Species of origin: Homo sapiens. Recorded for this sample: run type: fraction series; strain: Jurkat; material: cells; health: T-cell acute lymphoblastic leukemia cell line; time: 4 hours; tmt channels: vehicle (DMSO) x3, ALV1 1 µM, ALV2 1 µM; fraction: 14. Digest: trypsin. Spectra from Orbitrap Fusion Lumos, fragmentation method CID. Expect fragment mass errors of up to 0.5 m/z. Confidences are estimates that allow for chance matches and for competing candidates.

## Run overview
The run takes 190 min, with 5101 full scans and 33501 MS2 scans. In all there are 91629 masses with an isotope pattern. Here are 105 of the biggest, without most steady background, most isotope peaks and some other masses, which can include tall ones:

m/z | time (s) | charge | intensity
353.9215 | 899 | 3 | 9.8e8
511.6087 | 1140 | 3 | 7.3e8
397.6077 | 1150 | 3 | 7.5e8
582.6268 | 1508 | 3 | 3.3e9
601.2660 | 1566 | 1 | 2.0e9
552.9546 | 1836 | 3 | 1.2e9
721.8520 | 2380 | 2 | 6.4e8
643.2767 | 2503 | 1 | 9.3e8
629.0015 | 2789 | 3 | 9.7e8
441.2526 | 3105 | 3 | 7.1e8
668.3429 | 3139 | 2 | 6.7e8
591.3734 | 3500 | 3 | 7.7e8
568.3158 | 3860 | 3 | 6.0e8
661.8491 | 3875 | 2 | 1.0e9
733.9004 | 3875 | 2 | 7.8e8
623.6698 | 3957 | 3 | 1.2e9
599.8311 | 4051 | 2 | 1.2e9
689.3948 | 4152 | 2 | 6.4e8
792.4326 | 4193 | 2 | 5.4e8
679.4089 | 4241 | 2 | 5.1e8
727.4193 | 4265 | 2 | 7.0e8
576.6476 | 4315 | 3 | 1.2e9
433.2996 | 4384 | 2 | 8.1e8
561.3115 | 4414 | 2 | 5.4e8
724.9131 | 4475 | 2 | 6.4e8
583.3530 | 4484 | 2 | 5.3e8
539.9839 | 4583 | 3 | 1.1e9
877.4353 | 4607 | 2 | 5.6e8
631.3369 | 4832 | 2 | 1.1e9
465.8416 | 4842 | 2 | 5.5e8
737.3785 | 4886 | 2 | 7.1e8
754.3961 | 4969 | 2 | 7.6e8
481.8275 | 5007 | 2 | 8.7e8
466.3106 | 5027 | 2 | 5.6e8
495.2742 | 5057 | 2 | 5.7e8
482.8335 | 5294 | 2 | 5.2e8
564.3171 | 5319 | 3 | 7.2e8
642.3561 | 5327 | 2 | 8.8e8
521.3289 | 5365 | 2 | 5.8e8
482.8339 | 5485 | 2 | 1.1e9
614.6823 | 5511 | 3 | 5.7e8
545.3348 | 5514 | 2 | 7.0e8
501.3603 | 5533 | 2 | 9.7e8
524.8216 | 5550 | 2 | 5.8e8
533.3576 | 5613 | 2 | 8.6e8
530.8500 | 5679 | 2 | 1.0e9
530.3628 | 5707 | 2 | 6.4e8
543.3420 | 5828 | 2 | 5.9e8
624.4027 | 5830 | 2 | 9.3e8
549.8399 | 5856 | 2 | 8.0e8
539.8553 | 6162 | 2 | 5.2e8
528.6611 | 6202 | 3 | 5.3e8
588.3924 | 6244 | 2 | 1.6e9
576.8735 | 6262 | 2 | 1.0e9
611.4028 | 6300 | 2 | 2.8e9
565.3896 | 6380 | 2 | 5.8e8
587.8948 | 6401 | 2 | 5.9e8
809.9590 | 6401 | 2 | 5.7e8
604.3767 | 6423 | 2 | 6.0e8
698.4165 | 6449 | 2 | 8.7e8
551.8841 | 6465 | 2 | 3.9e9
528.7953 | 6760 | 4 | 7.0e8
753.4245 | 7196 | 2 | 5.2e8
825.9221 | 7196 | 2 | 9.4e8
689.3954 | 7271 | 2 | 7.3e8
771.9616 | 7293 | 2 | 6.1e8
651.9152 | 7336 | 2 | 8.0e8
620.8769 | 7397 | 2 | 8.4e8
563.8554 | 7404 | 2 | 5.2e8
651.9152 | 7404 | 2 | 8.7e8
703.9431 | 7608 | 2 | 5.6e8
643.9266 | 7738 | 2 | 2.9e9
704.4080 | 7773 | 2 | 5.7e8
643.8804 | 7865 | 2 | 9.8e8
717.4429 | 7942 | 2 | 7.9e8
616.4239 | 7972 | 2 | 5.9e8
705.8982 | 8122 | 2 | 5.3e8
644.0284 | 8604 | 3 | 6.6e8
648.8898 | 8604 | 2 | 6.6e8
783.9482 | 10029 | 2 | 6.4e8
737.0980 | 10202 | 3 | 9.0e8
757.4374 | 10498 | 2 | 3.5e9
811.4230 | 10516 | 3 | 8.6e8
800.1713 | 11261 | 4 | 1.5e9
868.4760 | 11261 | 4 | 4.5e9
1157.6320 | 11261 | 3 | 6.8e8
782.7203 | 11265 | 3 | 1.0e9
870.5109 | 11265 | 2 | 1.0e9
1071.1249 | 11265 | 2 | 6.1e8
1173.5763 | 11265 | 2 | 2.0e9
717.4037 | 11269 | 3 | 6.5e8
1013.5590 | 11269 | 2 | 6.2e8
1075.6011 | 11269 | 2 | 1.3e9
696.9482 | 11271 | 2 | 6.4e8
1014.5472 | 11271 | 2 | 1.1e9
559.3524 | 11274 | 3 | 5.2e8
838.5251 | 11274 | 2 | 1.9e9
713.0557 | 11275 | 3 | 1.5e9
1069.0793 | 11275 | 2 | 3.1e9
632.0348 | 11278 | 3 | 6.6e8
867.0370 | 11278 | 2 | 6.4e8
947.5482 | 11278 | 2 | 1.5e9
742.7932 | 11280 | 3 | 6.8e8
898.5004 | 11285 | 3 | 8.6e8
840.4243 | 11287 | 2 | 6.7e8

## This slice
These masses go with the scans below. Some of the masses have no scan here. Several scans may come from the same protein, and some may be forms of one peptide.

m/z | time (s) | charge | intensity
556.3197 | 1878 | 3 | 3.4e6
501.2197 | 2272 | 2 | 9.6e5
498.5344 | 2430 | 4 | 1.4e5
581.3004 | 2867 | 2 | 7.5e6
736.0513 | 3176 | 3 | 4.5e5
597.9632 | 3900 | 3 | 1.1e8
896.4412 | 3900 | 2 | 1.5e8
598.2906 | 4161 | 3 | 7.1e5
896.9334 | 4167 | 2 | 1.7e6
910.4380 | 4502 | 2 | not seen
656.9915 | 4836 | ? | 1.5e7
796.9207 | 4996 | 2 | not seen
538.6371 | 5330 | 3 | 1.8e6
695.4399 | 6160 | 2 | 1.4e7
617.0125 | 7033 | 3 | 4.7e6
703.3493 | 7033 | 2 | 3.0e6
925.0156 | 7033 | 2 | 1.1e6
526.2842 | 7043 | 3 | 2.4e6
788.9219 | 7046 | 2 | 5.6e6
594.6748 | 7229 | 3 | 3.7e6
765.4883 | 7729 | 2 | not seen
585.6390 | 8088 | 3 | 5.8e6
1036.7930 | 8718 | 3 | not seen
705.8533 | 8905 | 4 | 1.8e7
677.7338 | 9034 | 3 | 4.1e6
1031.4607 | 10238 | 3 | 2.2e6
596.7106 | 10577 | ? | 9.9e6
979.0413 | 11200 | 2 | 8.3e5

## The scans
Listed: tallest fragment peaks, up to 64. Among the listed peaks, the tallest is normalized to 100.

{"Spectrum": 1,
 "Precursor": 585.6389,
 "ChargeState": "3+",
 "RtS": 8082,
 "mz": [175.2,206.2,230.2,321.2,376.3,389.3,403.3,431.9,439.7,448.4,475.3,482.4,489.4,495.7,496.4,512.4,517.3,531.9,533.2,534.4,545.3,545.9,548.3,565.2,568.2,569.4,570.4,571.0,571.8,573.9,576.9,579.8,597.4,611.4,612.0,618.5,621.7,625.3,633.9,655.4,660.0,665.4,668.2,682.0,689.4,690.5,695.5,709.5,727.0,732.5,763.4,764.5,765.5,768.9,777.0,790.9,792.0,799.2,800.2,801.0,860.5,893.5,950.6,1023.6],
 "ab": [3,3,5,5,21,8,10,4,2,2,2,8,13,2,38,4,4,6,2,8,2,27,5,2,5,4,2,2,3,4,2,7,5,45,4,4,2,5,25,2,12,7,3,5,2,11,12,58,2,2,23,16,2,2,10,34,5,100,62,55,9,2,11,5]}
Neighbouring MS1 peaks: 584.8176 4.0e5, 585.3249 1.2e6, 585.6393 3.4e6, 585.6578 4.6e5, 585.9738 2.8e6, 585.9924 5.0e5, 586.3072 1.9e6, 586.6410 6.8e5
Fragment matches: 376.3 = y1 +K[+229.1629]; 489.4 = y2 +L; 732.5 = y4 +EN; 1023.6 = b7; 633.9 = b9++ +EN; 690.5 = b10++ +L
Putative peptide: [+229.1629]-AMNIGC[+57.0215]M[+15.9949]ENLK[+229.1629] [0.75]; or [+229.1629]-AM[+15.9949]NIGC[+57.0215]MENLK[+229.1629] [0.15]
The peaks do not settle the modification site.

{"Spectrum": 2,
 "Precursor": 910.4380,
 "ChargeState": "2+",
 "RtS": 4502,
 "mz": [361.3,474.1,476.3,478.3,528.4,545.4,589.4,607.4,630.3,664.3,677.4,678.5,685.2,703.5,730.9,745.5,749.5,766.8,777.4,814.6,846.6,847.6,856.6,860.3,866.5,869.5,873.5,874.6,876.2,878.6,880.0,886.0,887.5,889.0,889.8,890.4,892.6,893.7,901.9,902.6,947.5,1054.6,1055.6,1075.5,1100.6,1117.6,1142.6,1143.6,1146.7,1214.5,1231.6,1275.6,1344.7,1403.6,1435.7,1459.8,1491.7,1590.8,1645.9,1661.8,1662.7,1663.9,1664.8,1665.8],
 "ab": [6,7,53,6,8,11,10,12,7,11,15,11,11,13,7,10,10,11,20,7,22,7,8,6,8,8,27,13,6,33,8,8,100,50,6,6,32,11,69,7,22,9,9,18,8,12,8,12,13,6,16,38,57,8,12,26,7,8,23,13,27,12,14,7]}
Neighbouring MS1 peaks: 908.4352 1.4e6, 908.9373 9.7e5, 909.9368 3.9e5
Fragment matches: 545.4 = y4; 745.5 = y6 +AE; 873.5 = y7 +Q; 1117.6 = y9 +S[+27.9949]E; 1231.6 = y10 +N; 1344.7 = y11 +L; 1459.8 = y12 +D; 361.3 = b1 +[+229.1629]-M; 476.3 = b2 +D; 589.4 = b3 +L; 703.5 = b4 +N; 947.5 = b6 +S[+27.9949]E; 1075.5 = b7 +Q; 1146.7 = b8 +A; 1275.6 = b9 +E; 1403.6 = b10 +Q; 1645.9 = b12 +LE; 528.4 = y4-NH3; 856.6 = y7-NH3; 1100.6 = y9-NH3; 1214.5 = y10-NH3; 607.4 = y10-H2O++; 901.9 = p-H2O++; 874.6 = y7 iso1
Putative peptide: [+229.1629]-MDLNS[+27.9949]EQAEQLER [0.90]

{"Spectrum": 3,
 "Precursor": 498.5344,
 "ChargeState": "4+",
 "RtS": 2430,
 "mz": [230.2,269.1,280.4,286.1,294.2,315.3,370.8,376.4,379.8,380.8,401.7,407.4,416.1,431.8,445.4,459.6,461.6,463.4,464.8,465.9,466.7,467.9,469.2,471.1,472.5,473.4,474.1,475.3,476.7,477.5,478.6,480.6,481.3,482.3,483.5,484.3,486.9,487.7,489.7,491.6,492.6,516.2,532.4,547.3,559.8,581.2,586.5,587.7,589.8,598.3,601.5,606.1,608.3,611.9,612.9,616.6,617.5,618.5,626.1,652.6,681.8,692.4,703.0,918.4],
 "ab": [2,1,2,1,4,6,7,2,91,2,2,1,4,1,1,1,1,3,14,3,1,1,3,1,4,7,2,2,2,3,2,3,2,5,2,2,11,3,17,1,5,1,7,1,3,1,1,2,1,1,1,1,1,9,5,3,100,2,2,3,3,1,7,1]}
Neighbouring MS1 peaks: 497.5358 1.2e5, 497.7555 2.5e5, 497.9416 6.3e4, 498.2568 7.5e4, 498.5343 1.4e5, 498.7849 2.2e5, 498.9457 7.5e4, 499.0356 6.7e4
Fragment matches: no ion series assigned
Putative peptide: unknown

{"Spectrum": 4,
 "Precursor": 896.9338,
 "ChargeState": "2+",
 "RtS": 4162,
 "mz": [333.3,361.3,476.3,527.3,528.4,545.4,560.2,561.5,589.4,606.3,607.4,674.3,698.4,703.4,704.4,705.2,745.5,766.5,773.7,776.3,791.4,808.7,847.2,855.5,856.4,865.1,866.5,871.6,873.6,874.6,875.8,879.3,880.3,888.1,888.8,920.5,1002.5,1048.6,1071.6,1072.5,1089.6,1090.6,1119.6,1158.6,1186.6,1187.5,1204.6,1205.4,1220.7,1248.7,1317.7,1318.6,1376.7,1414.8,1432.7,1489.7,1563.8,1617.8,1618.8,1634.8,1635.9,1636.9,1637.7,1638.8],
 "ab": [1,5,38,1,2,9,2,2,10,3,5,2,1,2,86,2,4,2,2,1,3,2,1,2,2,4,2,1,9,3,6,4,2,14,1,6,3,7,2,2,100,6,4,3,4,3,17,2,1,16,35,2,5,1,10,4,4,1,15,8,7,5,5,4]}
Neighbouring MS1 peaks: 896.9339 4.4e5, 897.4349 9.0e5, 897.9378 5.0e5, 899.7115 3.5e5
Relative to scan 2, the neutral mass is about 27.01 Da lighter. Shared peaks include scan 2's b1, b2, b3, y4, y6 and y7. Moved by the same mass: scan 2's b6 to 920.5, b7 to 1048.6, b8 to 1119.6, b9 to 1248.7, b10 to 1376.7.
Fragment matches: 545.4 = y4; 745.5 = y6 +AE; 873.6 = y7 +Q; 1002.5 = y8 +E; 1089.6 = y9 +S; 1204.6 = y10 +N[+0.9840]; 1317.7 = y11 +L; 1432.7 = y12 +D; 361.3 = b1 +[+229.1629]-M; 476.3 = b2 +D; 589.4 = b3 +L; 704.4 = b4 +N[+0.9840]; 791.4 = b5 +S; 920.5 = b6 +E; 1048.6 = b7 +Q; 1119.6 = b8 +A; 1248.7 = b9 +E; 1376.7 = b10 +Q; 1489.7 = b11 +L; 1618.8 = b12 +E; 856.4 = y7-NH3; 1071.6 = y9-H2O; 1186.6 = y10-H2O; 333.3 = a1; 888.1 = p-H2O++; 874.6 = y7 iso1; 1090.6 = y9 iso1; 1318.6 = y11 iso1
Putative peptide: [+229.1629]-MDLN[+0.9840]SEQAEQLER [0.99]

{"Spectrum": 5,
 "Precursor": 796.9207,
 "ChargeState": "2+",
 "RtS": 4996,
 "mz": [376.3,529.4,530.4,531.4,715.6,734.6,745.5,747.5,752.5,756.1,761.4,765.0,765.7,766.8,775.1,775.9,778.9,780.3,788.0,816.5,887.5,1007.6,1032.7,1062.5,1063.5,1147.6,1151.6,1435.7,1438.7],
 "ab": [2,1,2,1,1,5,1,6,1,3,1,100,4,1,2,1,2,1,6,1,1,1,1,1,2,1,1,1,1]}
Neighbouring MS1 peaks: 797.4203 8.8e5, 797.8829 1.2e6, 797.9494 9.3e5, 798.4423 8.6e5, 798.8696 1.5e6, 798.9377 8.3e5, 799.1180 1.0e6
Fragment matches: 529.4 = y5; 788.0 = p-H2O++
Putative peptide: [+229.1629]-SEM[+15.9949]IATWSPAVR [0.90]

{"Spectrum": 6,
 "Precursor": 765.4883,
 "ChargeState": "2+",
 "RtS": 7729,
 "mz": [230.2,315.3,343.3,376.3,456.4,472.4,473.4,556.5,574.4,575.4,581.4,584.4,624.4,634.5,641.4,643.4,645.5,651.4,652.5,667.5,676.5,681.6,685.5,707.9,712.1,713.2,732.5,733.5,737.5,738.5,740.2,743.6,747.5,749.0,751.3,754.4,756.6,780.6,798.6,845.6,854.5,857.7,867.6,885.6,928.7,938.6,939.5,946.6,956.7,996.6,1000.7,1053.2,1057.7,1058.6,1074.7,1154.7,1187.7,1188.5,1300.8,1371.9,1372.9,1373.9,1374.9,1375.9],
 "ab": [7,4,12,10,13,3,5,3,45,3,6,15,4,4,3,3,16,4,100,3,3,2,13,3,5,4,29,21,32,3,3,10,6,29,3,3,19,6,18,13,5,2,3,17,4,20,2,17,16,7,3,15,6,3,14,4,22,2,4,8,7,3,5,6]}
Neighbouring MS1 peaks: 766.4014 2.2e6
Fragment matches: 376.3 = y1 +K[+229.1629]; 574.4 = y3 +PT; 645.5 = y4 +A; 732.5 = y5 +S; 845.6 = y6 +L; 946.6 = y7 +T; 1074.7 = y8 +Q; 1187.7 = y9 +L; 343.3 = b1 +[+229.1629]-I; 456.4 = b2 +L; 584.4 = b3 +Q; 685.5 = b4 +T; 798.6 = b5 +L; 885.6 = b6 +S; 956.7 = b7 +A; 1154.7 = b9 +PT; 1057.7 = y8-NH3; 667.5 = b4-H2O; 780.6 = b5-H2O; 867.6 = b6-H2O; 938.6 = b7-H2O; 315.3 = a1; 756.6 = p-H2O++; 575.4 = y3 iso1; 939.5 = b7-H2O iso1; 1058.6 = y8-NH3 iso1
Putative peptide: [+229.1629]-ILQTLSAPTK[+229.1629] [0.99]

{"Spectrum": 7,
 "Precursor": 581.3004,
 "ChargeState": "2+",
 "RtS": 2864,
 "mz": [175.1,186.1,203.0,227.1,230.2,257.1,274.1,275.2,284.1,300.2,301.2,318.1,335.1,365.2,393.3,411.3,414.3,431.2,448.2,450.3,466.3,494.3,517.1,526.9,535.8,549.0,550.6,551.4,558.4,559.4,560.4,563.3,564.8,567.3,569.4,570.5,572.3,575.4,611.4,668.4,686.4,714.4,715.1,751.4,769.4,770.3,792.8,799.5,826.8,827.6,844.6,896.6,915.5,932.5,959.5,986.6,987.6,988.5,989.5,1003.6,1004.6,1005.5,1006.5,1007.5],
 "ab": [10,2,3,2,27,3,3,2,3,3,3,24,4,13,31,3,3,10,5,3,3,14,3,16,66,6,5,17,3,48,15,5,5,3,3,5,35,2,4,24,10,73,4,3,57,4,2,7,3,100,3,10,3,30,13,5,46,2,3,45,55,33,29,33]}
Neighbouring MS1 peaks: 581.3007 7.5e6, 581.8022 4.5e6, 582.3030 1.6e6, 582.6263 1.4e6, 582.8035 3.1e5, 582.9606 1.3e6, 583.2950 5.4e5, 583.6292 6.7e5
Fragment matches: 175.1 = y1 +R; 448.2 = y3 +LC[+57.0215]; 611.4 = y4 +Y; 668.4 = y5 +G; 769.4 = y6 +T; 393.3 = b1 +[+229.1629]-Y; 494.3 = b2 +T; 551.4 = b3 +G; 714.4 = b4 +Y; 827.6 = b5 +L; 987.6 = b6 +C[+57.0215]; 318.1 = y2-NH3; 431.2 = y3-NH3; 751.4 = y6-H2O; 365.2 = a1; 466.3 = a2; 686.4 = a4; 799.5 = a5; 959.5 = a6; 572.3 = p-H2O++; 770.3 = y6 iso1; 988.5 = b6 iso1
Putative peptide: [+229.1629]-YTGYLC[+57.0215]R [0.99]

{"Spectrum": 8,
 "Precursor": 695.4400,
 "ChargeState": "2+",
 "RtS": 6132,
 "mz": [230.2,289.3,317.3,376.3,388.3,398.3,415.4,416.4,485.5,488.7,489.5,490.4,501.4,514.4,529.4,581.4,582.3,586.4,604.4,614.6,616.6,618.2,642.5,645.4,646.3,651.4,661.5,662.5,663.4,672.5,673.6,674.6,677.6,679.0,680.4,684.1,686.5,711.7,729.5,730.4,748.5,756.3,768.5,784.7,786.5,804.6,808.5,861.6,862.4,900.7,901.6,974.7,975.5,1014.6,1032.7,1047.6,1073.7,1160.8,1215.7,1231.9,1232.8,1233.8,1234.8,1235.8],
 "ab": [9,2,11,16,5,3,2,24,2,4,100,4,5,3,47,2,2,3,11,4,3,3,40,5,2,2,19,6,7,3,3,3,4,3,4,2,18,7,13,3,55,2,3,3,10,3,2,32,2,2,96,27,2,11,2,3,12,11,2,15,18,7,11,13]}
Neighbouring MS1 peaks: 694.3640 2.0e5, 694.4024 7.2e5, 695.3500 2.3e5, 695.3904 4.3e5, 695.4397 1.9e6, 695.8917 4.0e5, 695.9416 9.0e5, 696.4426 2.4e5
Fragment matches: 376.3 = y1 +K[+229.1629]; 489.5 = y2 +I; 604.4 = y3 +D; 661.5 = y4 +G; 748.5 = y5 +S; 861.6 = y6 +I; 974.7 = y7 +L; 1073.7 = y8 +V; 317.3 = b1 +[+229.1629]-S; 416.4 = b2 +V; 529.4 = b3 +L; 642.5 = b4 +I; 729.5 = b5 +S; 786.5 = b6 +G; 901.6 = b7 +D; 1014.6 = b8 +I; 586.4 = y3-H2O; 398.3 = b2-H2O; 768.5 = b6-H2O; 289.3 = a1; 388.3 = a2; 501.4 = a3; 614.6 = a4; 686.5 = p-H2O++; 490.4 = y2 iso1; 662.5 = y4 iso1; 862.4 = y6 iso1; 975.5 = y7 iso1
Putative peptide: [+229.1629]-SVLISGDIK[+229.1629] [0.99]

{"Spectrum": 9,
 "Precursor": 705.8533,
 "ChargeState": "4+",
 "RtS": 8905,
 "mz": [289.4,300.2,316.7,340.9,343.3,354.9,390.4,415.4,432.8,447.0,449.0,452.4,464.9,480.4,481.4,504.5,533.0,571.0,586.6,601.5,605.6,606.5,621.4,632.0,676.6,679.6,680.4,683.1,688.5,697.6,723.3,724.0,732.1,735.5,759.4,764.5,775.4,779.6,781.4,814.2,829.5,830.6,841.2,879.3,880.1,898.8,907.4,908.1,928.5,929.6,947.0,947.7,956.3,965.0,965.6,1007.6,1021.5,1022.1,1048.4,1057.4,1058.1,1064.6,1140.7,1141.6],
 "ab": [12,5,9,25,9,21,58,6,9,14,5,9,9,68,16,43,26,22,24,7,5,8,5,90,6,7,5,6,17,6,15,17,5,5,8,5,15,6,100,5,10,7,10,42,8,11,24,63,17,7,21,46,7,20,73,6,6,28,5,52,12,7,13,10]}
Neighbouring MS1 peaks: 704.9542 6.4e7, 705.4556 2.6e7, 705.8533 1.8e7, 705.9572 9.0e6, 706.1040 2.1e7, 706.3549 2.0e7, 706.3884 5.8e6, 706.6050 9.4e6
Fragment matches: 759.4 = y6; 449.0 = y7++ +H; 1140.7 = y9 +PF; 571.0 = y9++; 606.5 = y10++ +A; 723.3 = y12++ +SF; 879.3 = y15++ +PVD; 586.6 = y15+++; 907.4 = y16++ +G; 965.0 = y17++ +D; 1021.5 = y18++ +I; 1057.4 = y19++ +A; 343.3 = b1 +[+229.1629]-L; 480.4 = b2 +H; 289.4 = b3++ +P; 354.9 = b4++ +M; 779.6 = b5 +A; 390.4 = b5++; 447.0 = b6++ +I; 1007.6 = b7 +D; 504.5 = b7++; 1064.6 = b8 +G; 533.0 = b8++; 688.5 = b11++ +PVD; 732.1 = b12++ +S; 841.2 = b14++ +FA; 452.4 = a2; 481.4 = b2 iso1; 1141.6 = y9 iso1
Putative peptide: [+229.1629]-LHPMAIDGPVDSFAPFHNVNC[+57.0215]PR [0.99]

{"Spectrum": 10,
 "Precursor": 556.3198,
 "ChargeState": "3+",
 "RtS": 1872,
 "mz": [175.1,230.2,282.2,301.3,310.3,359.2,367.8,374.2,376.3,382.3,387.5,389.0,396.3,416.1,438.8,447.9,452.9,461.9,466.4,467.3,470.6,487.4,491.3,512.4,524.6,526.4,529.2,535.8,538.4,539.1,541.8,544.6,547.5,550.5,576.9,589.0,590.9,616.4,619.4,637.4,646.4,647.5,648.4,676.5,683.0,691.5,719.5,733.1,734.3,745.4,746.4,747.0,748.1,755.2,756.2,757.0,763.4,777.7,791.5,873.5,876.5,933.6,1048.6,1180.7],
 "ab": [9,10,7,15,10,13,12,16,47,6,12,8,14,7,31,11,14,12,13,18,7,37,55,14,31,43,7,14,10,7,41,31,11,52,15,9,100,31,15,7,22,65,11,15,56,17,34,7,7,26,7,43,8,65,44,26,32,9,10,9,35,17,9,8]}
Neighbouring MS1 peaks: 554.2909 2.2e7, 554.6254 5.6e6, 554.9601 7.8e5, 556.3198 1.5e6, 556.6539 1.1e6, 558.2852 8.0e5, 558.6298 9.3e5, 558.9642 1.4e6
Fragment matches: 175.1 = y1 +R; 374.2 = y3 +AQ; 487.4 = y4 +I; 616.4 = y5 +E; 745.4 = y6 +E; 873.5 = y7 +Q; 544.6 = y9++ +LT; 447.9 = y11+++ +RP; 461.9 = b6++; 526.4 = b7++ +E; 1180.7 = b8 +E; 590.9 = b8++; 647.5 = b9++ +I; 683.0 = b10++ +A; 747.0 = b11++ +Q; 466.4 = b2-NH3; 676.5 = b4-NH3; 452.9 = b6-H2O++; 550.5 = p-H2O+++; 746.4 = y6 iso1
Putative peptide: [+229.1629]-PRPLTQEEIAQR [0.99]

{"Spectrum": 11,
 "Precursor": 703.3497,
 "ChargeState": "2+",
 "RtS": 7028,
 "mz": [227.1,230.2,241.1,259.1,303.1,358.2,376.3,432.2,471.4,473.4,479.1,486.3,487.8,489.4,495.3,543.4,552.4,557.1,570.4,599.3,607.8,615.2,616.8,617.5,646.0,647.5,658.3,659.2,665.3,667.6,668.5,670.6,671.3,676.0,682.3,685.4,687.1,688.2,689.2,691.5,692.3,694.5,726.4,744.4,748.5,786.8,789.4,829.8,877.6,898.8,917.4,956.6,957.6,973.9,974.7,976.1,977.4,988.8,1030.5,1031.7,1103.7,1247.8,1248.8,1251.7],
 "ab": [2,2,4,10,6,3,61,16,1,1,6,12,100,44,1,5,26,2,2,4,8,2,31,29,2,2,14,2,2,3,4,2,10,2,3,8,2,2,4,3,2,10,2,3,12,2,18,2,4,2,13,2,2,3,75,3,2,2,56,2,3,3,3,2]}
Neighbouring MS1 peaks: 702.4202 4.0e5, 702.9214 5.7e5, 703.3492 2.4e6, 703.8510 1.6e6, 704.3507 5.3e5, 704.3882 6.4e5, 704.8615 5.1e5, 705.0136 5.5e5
Fragment matches: 376.3 = y1 +K[+229.1629]; 489.4 = y2 +L; 617.5 = y3 +Q; 748.5 = y4 +M; 877.6 = y5 +E; 974.7 = y6 +P; 487.8 = y6++; 1103.7 = y7 +E; 552.4 = y7++; 616.8 = y8++ +E; 303.1 = b2 +[+42.0106]-ME; 432.2 = b3 +E; 658.3 = b5 +PE; 789.4 = b6 +M; 917.4 = b7 +Q; 1030.5 = b8 +L; 543.4 = y7-H2O++; 607.8 = y8-H2O++; 694.5 = p-H2O++; 659.2 = b5 iso1; 1031.7 = b8 iso1
Putative peptide: [+42.0106]-MEEPEMQLK[+229.1629] [0.99]

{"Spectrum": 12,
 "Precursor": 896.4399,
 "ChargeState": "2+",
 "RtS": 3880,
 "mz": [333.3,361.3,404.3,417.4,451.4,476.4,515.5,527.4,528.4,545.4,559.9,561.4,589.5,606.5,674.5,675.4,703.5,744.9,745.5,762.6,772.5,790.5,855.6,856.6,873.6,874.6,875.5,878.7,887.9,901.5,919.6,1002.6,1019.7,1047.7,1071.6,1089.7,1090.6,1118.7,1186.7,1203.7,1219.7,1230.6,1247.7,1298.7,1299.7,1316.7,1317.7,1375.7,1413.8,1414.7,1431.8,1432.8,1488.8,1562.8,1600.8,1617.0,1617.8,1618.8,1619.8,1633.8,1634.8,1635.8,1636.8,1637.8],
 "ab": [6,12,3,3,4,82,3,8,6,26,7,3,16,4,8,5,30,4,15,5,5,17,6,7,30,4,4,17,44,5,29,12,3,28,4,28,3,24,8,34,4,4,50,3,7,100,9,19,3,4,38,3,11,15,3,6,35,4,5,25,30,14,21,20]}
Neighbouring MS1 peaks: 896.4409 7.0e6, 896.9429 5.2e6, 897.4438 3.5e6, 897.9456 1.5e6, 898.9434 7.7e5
Against scan 4, the neutral mass is about 0.99 Da lighter. Shared peaks include scan 4's b1, b2, b3, y4, y6, y7, y8 and y9.
Fragment matches: 417.4 = y3 +LER; 545.4 = y4 +Q; 674.5 = y5 +E; 745.5 = y6 +A; 873.6 = y7 +Q; 1002.6 = y8 +E; 1089.7 = y9 +S; 1203.7 = y10 +N; 1316.7 = y11 +L; 1431.8 = y12 +D; 361.3 = b1 +[+229.1629]-M; 476.4 = b2 +D; 589.5 = b3 +L; 703.5 = b4 +N; 790.5 = b5 +S; 919.6 = b6 +E; 1047.7 = b7 +Q; 1118.7 = b8 +A; 1247.7 = b9 +E; 1375.7 = b10 +Q; 1488.8 = b11 +L; 1617.8 = b12 +E; 527.4 = y4-H2O; 855.6 = y7-H2O; 856.6 = y7-NH3; 1071.6 = y9-H2O; 1186.7 = y10-NH3; 1298.7 = y11-H2O; 1299.7 = y11-NH3; 1413.8 = y12-H2O; 1414.7 = y12-NH3; 772.5 = b5-H2O; 901.5 = b6-H2O; 1230.6 = b9-NH3; 1600.8 = b12-NH3; 333.3 = a1; 561.4 = a3; 762.6 = a5; 1019.7 = a7; 1219.7 = a9; 887.9 = p-H2O++; 874.6 = y7 iso1; 1317.7 = y11 iso1; 1432.8 = y12 iso1; 1618.8 = b12 iso1
Putative peptide: [+229.1629]-MDLNSEQAEQLER [0.99]

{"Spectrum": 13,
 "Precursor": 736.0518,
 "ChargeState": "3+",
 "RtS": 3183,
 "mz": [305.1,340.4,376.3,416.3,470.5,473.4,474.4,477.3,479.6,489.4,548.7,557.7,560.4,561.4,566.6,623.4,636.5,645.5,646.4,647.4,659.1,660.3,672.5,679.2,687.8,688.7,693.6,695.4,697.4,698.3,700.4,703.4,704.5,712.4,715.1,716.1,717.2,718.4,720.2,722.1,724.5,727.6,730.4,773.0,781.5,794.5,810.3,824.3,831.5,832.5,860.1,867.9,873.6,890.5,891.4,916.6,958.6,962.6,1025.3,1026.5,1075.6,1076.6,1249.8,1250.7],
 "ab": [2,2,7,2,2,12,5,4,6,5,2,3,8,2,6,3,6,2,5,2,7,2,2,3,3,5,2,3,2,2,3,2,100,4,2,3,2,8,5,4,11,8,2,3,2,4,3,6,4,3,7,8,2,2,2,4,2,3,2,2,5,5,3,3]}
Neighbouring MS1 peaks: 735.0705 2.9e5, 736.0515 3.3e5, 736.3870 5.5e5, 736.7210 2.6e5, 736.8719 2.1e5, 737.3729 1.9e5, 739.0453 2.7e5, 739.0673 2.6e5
Fragment matches: 376.3 = y1 +K[+229.1629]; 473.4 = y2 +P; 560.4 = y3 +S; 697.4 = y4 +H; 646.4 = b4; 873.6 = b6 +QV; 1075.6 = b8 +SD; 1249.8 = b10 +SS; 474.4 = y2 iso1; 561.4 = y3 iso1; 647.4 = b4 iso1
Putative peptide: [+229.1629]-SITDQVSDSSPYHSPK[+229.1629] [0.99]

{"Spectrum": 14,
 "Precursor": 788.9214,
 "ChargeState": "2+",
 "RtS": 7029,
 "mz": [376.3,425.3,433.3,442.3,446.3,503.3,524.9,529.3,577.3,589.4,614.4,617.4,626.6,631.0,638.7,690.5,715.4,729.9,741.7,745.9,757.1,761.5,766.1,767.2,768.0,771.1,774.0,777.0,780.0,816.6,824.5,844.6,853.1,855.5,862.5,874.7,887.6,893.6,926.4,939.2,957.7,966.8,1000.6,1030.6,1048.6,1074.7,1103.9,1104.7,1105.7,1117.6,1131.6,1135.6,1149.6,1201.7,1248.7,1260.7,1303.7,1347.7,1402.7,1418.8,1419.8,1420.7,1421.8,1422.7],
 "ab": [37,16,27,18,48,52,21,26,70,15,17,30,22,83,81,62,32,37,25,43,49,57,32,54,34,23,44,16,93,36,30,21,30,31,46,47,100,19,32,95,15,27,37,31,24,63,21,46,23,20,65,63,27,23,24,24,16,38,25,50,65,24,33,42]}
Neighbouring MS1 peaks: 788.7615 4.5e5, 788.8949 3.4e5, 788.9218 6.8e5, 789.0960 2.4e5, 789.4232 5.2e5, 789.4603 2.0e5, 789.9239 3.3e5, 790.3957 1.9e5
Fragment matches: 442.3 = y4; 529.3 = y5 +S; 715.4 = y6 +W; 816.6 = y7 +T; 887.6 = y8 +A; 1000.6 = y9 +I; 1131.6 = y10 +M; 1260.7 = y11 +E; 631.0 = y11++; 446.3 = b2 +[+229.1629]-SE; 577.3 = b3 +M; 690.5 = b4 +I; 761.5 = b5 +A; 862.5 = b6 +T; 1048.6 = b7 +W; 1135.6 = b8 +S; 1303.7 = b10 +PA; 1402.7 = b11 +V; 425.3 = y4-NH3; 844.6 = b6-H2O; 1030.6 = b7-H2O; 1117.6 = b8-H2O; 780.0 = p-H2O++
Putative peptide: [+229.1629]-SEMIATWSPAVR [0.99]

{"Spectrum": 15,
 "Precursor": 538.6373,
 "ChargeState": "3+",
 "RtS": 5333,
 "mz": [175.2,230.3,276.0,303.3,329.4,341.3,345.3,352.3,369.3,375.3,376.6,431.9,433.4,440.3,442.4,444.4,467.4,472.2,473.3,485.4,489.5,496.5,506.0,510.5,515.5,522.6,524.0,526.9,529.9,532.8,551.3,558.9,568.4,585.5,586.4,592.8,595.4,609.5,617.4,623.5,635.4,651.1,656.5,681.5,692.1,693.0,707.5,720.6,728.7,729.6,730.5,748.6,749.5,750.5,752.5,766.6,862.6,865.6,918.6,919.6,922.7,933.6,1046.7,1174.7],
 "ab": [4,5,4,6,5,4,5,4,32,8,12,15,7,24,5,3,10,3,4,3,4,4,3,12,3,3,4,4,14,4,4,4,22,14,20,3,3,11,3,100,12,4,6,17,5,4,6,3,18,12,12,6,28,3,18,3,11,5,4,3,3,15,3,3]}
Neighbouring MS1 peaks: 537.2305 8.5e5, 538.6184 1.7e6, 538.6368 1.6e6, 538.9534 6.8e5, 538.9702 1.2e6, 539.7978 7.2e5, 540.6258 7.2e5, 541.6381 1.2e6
Fragment matches: 175.2 = y1 +R; 303.3 = y3 +AG; 440.3 = y4 +H; 568.4 = y5 +Q; 681.5 = y6 +L; 341.3 = y6++; 752.5 = y7 +A; 376.6 = y7++; 865.6 = y8 +L; 433.4 = y8++; 635.4 = y11++ +QLY; 345.3 = b1 +[+229.1629]-D; 473.3 = b2 +Q; 586.4 = b3 +L; 749.5 = b4 +Y; 375.3 = b4++; 862.6 = b5 +L; 431.9 = b5++; 933.6 = b6 +A; 467.4 = b6++; 1046.7 = b7 +L; 524.0 = b7++; 1174.7 = b8 +Q; 656.5 = b9++ +H; 692.1 = b10++ +A; 720.6 = b11++ +G; 750.5 = b4 iso1
Putative peptide: [+229.1629]-DQLYLALQHAGR [0.99]

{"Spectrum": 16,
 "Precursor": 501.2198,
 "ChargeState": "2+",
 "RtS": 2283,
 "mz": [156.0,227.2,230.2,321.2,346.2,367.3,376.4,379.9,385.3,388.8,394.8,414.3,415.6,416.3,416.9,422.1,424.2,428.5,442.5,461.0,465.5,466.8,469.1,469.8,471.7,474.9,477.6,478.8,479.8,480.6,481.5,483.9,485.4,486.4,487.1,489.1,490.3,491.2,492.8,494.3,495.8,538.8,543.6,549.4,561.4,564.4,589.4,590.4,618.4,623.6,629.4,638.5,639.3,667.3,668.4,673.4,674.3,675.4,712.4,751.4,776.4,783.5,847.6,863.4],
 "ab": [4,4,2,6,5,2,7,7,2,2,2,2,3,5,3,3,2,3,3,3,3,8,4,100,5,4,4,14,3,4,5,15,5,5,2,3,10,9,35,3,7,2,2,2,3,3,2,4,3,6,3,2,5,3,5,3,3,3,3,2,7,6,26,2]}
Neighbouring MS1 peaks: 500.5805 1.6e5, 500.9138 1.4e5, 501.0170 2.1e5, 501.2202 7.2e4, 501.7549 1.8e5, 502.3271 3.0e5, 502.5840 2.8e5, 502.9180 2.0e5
Fragment matches: no ion series assigned
Putative peptide: unassigned

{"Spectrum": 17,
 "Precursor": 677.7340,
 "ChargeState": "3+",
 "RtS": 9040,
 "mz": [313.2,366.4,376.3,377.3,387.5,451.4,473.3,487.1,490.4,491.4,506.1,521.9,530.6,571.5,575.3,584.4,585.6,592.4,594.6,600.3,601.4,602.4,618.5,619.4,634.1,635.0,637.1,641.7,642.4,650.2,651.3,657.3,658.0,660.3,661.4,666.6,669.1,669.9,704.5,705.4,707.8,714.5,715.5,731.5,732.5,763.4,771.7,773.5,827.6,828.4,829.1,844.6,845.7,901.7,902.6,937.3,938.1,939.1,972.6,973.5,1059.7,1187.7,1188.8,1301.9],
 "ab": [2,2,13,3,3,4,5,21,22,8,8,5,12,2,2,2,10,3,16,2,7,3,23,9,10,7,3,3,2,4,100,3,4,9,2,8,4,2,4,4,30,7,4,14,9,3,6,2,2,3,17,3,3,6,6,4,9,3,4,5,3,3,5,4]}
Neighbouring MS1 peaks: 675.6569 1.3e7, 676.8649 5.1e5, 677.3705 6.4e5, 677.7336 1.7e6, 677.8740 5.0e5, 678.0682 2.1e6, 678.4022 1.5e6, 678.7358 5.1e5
Fragment matches: 376.3 = y1 +K[+229.1629]; 490.4 = y2 +N; 618.5 = y3 +Q; 731.5 = y4 +L; 366.4 = y4++; 844.6 = y5 +I; 660.3 = b4; 773.5 = b5 +L; 901.7 = b6 +Q; 1187.7 = b9 +ASQ; 594.6 = b9++; 651.3 = b10++ +I; 707.8 = b11++ +L; 473.3 = y2-NH3; 601.4 = y3-NH3; 714.5 = y4-NH3; 585.6 = b9-H2O++; 487.1 = b7++ or y6++; 530.6 = y7++ or b8++; 377.3 = y1 iso1; 491.4 = y2 iso1; 602.4 = y3-NH3 iso1; 619.4 = y3 iso1; 661.4 = b4 iso1; 715.5 = y4-NH3 iso1; 732.5 = y4 iso1
Putative peptide: [+229.1629]-LSTELQASQILQNK[+229.1629] [0.99]

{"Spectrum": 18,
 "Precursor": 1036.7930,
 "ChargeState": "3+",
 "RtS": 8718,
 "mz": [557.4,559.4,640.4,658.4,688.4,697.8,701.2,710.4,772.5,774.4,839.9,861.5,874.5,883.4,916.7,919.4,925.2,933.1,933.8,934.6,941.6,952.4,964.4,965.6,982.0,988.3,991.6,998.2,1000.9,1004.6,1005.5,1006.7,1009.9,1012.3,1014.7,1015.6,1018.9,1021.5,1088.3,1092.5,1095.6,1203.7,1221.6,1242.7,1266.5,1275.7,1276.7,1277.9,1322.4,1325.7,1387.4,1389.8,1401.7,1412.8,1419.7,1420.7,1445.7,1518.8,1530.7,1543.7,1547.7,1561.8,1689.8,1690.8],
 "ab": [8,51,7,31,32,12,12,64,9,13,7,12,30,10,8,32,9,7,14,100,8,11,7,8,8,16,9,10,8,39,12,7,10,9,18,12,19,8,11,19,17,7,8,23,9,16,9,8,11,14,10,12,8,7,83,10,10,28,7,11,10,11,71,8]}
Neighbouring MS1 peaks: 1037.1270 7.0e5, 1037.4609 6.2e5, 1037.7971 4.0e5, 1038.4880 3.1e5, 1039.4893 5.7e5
Fragment matches: 559.4 = y5; 688.4 = y6 +E; 874.5 = y8 +GE; 1021.5 = y9 +M[+15.9949]; 1092.5 = y10 +A; 1221.6 = y11 +E; 1419.7 = y13 +PT; 710.4 = y13++; 1547.7 = y14 +Q; 774.4 = y14++; 839.9 = y15++ +M; 883.4 = y16++ +S; 933.8 = y17++ +T; 1095.6 = y20++ +LPL; 919.4 = b5; 1242.7 = b8 +LPL; 1561.8 = b11 +TSM; 1689.8 = b12 +Q; 1275.7 = b20++; 1445.7 = b23++ +PSR; 1203.7 = y11-H2O; 1401.7 = y13-H2O; 1530.7 = y14-NH3; 557.4 = b3-H3PO4; 658.4 = b4-H3PO4; 1325.7 = b9-H2O; 1412.8 = b10-H2O; 1543.7 = b11-H2O; 1004.6 = p-H3PO4+++; 1420.7 = y13 iso1; 1690.8 = b12 iso1
Putative peptide: [+229.1629]-EES[+79.9663]TYLPLTSMQPTEAM[+15.9949]GEEPSRAE [0.70]; or [+229.1629]-EESTY[+79.9663]LPLTSMQPTEAM[+15.9949]GEEPSRAE [0.15]; or [+229.1629]-EEST[+79.9663]YLPLTSMQPTEAM[+15.9949]GEEPSRAE [0.10]
The peaks do not settle the modification site.

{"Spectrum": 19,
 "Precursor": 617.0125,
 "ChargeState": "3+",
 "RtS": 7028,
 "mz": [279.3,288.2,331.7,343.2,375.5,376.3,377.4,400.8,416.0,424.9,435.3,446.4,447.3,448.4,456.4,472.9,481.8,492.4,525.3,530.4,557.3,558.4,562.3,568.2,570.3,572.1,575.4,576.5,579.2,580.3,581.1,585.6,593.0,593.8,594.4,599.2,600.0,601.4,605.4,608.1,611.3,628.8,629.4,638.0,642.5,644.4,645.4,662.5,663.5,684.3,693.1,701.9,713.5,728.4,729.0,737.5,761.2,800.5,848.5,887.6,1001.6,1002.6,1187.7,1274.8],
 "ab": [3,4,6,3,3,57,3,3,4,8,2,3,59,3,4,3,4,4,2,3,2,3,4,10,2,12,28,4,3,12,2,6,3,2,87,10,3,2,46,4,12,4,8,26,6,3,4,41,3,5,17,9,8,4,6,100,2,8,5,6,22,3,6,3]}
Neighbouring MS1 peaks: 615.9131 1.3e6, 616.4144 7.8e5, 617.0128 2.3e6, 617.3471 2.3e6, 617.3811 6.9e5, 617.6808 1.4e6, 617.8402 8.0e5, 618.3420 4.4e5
Fragment matches: 376.3 = y1 +K[+229.1629]; 447.3 = y2 +A; 575.4 = y3 +Q; 288.2 = y3++; 662.5 = y4 +S; 848.5 = y5 +W; 424.9 = y5++; 481.8 = y6++ +N; 525.3 = y7++ +S; 456.4 = b2 +[+229.1629]-LL; 642.5 = b4 +GE; 713.5 = b5 +A; 800.5 = b6 +S; 400.8 = b6++; 887.6 = b7 +S; 1001.6 = b8 +N; 1187.7 = b9 +W; 594.4 = b9++; 1274.8 = b10 +S; 638.0 = b10++; 701.9 = b11++ +Q; 737.5 = b12++ +A; 558.4 = y3-NH3; 644.4 = y4-H2O; 645.4 = y4-NH3; 435.3 = b7-H2O++; 693.1 = b11-H2O++; 728.4 = b12-H2O++; 611.3 = p-H2O+++; 377.4 = y1 iso1; 448.4 = y2 iso1; 576.5 = y3 iso1; 663.5 = y4 iso1; 1002.6 = b8 iso1
Putative peptide: [+229.1629]-LLGEASSNWSQAK[+229.1629] [0.99]

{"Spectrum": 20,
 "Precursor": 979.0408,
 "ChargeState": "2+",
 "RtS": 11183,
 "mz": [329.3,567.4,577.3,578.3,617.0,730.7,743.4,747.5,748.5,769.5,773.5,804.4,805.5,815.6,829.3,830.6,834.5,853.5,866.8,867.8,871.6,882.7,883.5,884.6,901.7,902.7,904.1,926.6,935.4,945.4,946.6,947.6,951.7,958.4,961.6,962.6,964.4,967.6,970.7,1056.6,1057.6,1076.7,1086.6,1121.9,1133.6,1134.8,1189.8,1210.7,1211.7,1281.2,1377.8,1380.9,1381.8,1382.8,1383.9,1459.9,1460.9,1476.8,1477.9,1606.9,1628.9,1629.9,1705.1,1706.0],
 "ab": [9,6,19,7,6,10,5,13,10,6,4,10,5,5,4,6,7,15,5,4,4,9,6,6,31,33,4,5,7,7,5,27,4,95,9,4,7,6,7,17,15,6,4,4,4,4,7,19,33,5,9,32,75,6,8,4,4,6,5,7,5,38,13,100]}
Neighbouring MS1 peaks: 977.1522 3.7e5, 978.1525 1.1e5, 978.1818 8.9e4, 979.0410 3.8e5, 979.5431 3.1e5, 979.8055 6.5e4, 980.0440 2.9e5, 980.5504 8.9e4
Fragment matches: 577.3 = y5; 747.5 = y7 +GL; 1056.6 = y10 +PPD; 1628.9 = y16; 329.3 = b1 +[+229.1629]-V; 743.4 = b5; 830.6 = b6 +S; 901.7 = b7 +A; 1210.7 = b10 +PPD; 1380.9 = b12 +GL; 1705.1 = b15 +PQV; 884.6 = b7-NH3; 1459.9 = b13-H2O; 578.3 = y5 iso1
Putative peptide: [+229.1629]-VPLGFSAPPDGLPQVPH [0.99]

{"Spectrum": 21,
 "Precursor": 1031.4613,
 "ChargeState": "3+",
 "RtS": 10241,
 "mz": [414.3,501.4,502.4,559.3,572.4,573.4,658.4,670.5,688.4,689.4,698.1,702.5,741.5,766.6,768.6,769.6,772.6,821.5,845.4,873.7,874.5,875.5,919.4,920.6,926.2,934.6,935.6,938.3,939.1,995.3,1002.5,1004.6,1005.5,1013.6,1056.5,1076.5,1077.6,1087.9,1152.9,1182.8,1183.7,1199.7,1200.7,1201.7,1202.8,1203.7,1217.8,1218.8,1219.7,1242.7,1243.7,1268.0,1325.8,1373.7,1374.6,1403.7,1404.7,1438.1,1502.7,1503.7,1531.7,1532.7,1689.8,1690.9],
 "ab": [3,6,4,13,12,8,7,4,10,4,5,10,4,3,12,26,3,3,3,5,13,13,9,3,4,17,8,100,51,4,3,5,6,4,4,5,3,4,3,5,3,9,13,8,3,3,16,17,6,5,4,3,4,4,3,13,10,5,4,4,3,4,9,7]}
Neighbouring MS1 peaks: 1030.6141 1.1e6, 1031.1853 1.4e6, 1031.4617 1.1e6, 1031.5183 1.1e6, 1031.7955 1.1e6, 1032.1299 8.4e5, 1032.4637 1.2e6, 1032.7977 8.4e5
Fragment matches: 559.3 = y5; 688.4 = y6 +E; 874.5 = y8 +GE; 1005.5 = y9 +M; 1076.5 = y10 +A; 1403.7 = y13 +PTE; 702.5 = y13++; 1531.7 = y14 +Q; 766.6 = y14++; 919.4 = b5; 1242.7 = b8 +LPL; 1689.8 = b12; 658.4 = b4-H3PO4; 821.5 = b5-H3PO4; 934.6 = b6-H3PO4; 1218.8 = b20-H3PO4++; 689.4 = y6 iso1; 920.6 = b5 iso1; 1077.6 = y10 iso1; 1243.7 = b8 iso1; 1404.7 = y13 iso1; 1532.7 = y14 iso1; 1690.9 = b12 iso1
Putative peptide: [+229.1629]-EES[+79.9663]TYLPLTSMQPTEAMGEEPSRAE [0.80]; or [+229.1629]-EEST[+79.9663]YLPLTSMQPTEAMGEEPSRAE [0.15]
The peaks do not settle the modification site.

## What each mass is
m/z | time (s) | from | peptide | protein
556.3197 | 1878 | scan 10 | [+229.1629]-PRPLTQEEIAQR | EFL1
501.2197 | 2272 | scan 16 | unlabelled | -
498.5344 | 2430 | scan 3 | unlabelled | -
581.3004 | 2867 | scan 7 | [+229.1629]-YTGYLC[+57.0215]R | PAXIP1
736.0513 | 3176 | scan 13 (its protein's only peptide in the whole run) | [+229.1629]-SITDQVSDSSPYHSPK[+229.1629] | PAX9 (rests on one peptide)
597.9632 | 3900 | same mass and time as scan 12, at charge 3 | [+229.1629]-MDLNSEQAEQLER | FAM98B
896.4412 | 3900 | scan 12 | [+229.1629]-MDLNSEQAEQLER | FAM98B
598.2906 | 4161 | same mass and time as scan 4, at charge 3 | [+229.1629]-MDLN[+0.9840]SEQAEQLER | FAM98B
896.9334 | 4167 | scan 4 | [+229.1629]-MDLN[+0.9840]SEQAEQLER | FAM98B
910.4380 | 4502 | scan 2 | [+229.1629]-MDLNS[+27.9949]EQAEQLER | FAM98B
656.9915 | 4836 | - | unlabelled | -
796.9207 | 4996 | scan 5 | [+229.1629]-SEM[+15.9949]IATWSPAVR | PAXIP1
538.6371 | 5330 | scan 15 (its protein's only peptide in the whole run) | [+229.1629]-DQLYLALQHAGR | EFCAB7 (rests on one peptide)
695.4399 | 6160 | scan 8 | [+229.1629]-SVLISGDIK[+229.1629] | FAM98B
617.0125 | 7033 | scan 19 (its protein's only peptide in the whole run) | [+229.1629]-LLGEASSNWSQAK[+229.1629] | PLEKHO1 (rests on one peptide)
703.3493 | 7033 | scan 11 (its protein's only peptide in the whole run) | [+42.0106]-MEEPEMQLK[+229.1629] | BORCS8 (rests on one peptide)
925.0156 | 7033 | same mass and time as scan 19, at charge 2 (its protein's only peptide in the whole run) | [+229.1629]-LLGEASSNWSQAK[+229.1629] | PLEKHO1 (rests on one peptide)
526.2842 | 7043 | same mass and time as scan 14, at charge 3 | [+229.1629]-SEMIATWSPAVR | PAXIP1
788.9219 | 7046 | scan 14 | [+229.1629]-SEMIATWSPAVR | PAXIP1
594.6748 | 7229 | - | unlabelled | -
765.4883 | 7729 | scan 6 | [+229.1629]-ILQTLSAPTK[+229.1629] | PAXIP1
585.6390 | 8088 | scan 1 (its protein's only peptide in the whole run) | [+229.1629]-AMNIGC[+57.0215]M[+15.9949]ENLK[+229.1629] (site uncertain) | RSPH14 (rests on one peptide)
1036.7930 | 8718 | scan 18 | [+229.1629]-EES[+79.9663]TYLPLTSMQPTEAM[+15.9949]GEEPSRAE (site uncertain) | ICAM3
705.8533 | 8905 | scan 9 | [+229.1629]-LHPMAIDGPVDSFAPFHNVNC[+57.0215]PR | CPSF1
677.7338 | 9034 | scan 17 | [+229.1629]-LSTELQASQILQNK[+229.1629] | FAM98B
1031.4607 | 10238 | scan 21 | [+229.1629]-EES[+79.9663]TYLPLTSMQPTEAMGEEPSRAE (site uncertain) | ICAM3
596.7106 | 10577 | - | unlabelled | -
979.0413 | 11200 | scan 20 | [+229.1629]-VPLGFSAPPDGLPQVPH | EFL1

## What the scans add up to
- Scans 2, 4, 8, 12 and 17: 3 peptides of Protein FAM98B (FAM98B, Q52LJ0). These scans cover residues 96-104, 120-133 and 197-209 of its 433 residues.
- Scans 5, 6, 7 and 14: 3 peptides of PAX-interacting protein 1 (PAXIP1, Q6ZW49). These scans cover residues 325-336, 359-368 and 735-741 of its 1069 residues.
- Scans 10 and 20: 2 peptides of Elongation factor-like GTPase 1 (EFL1, Q7Z2Z2). These scans cover residues 430-441 and 538-554 of its 1120 residues.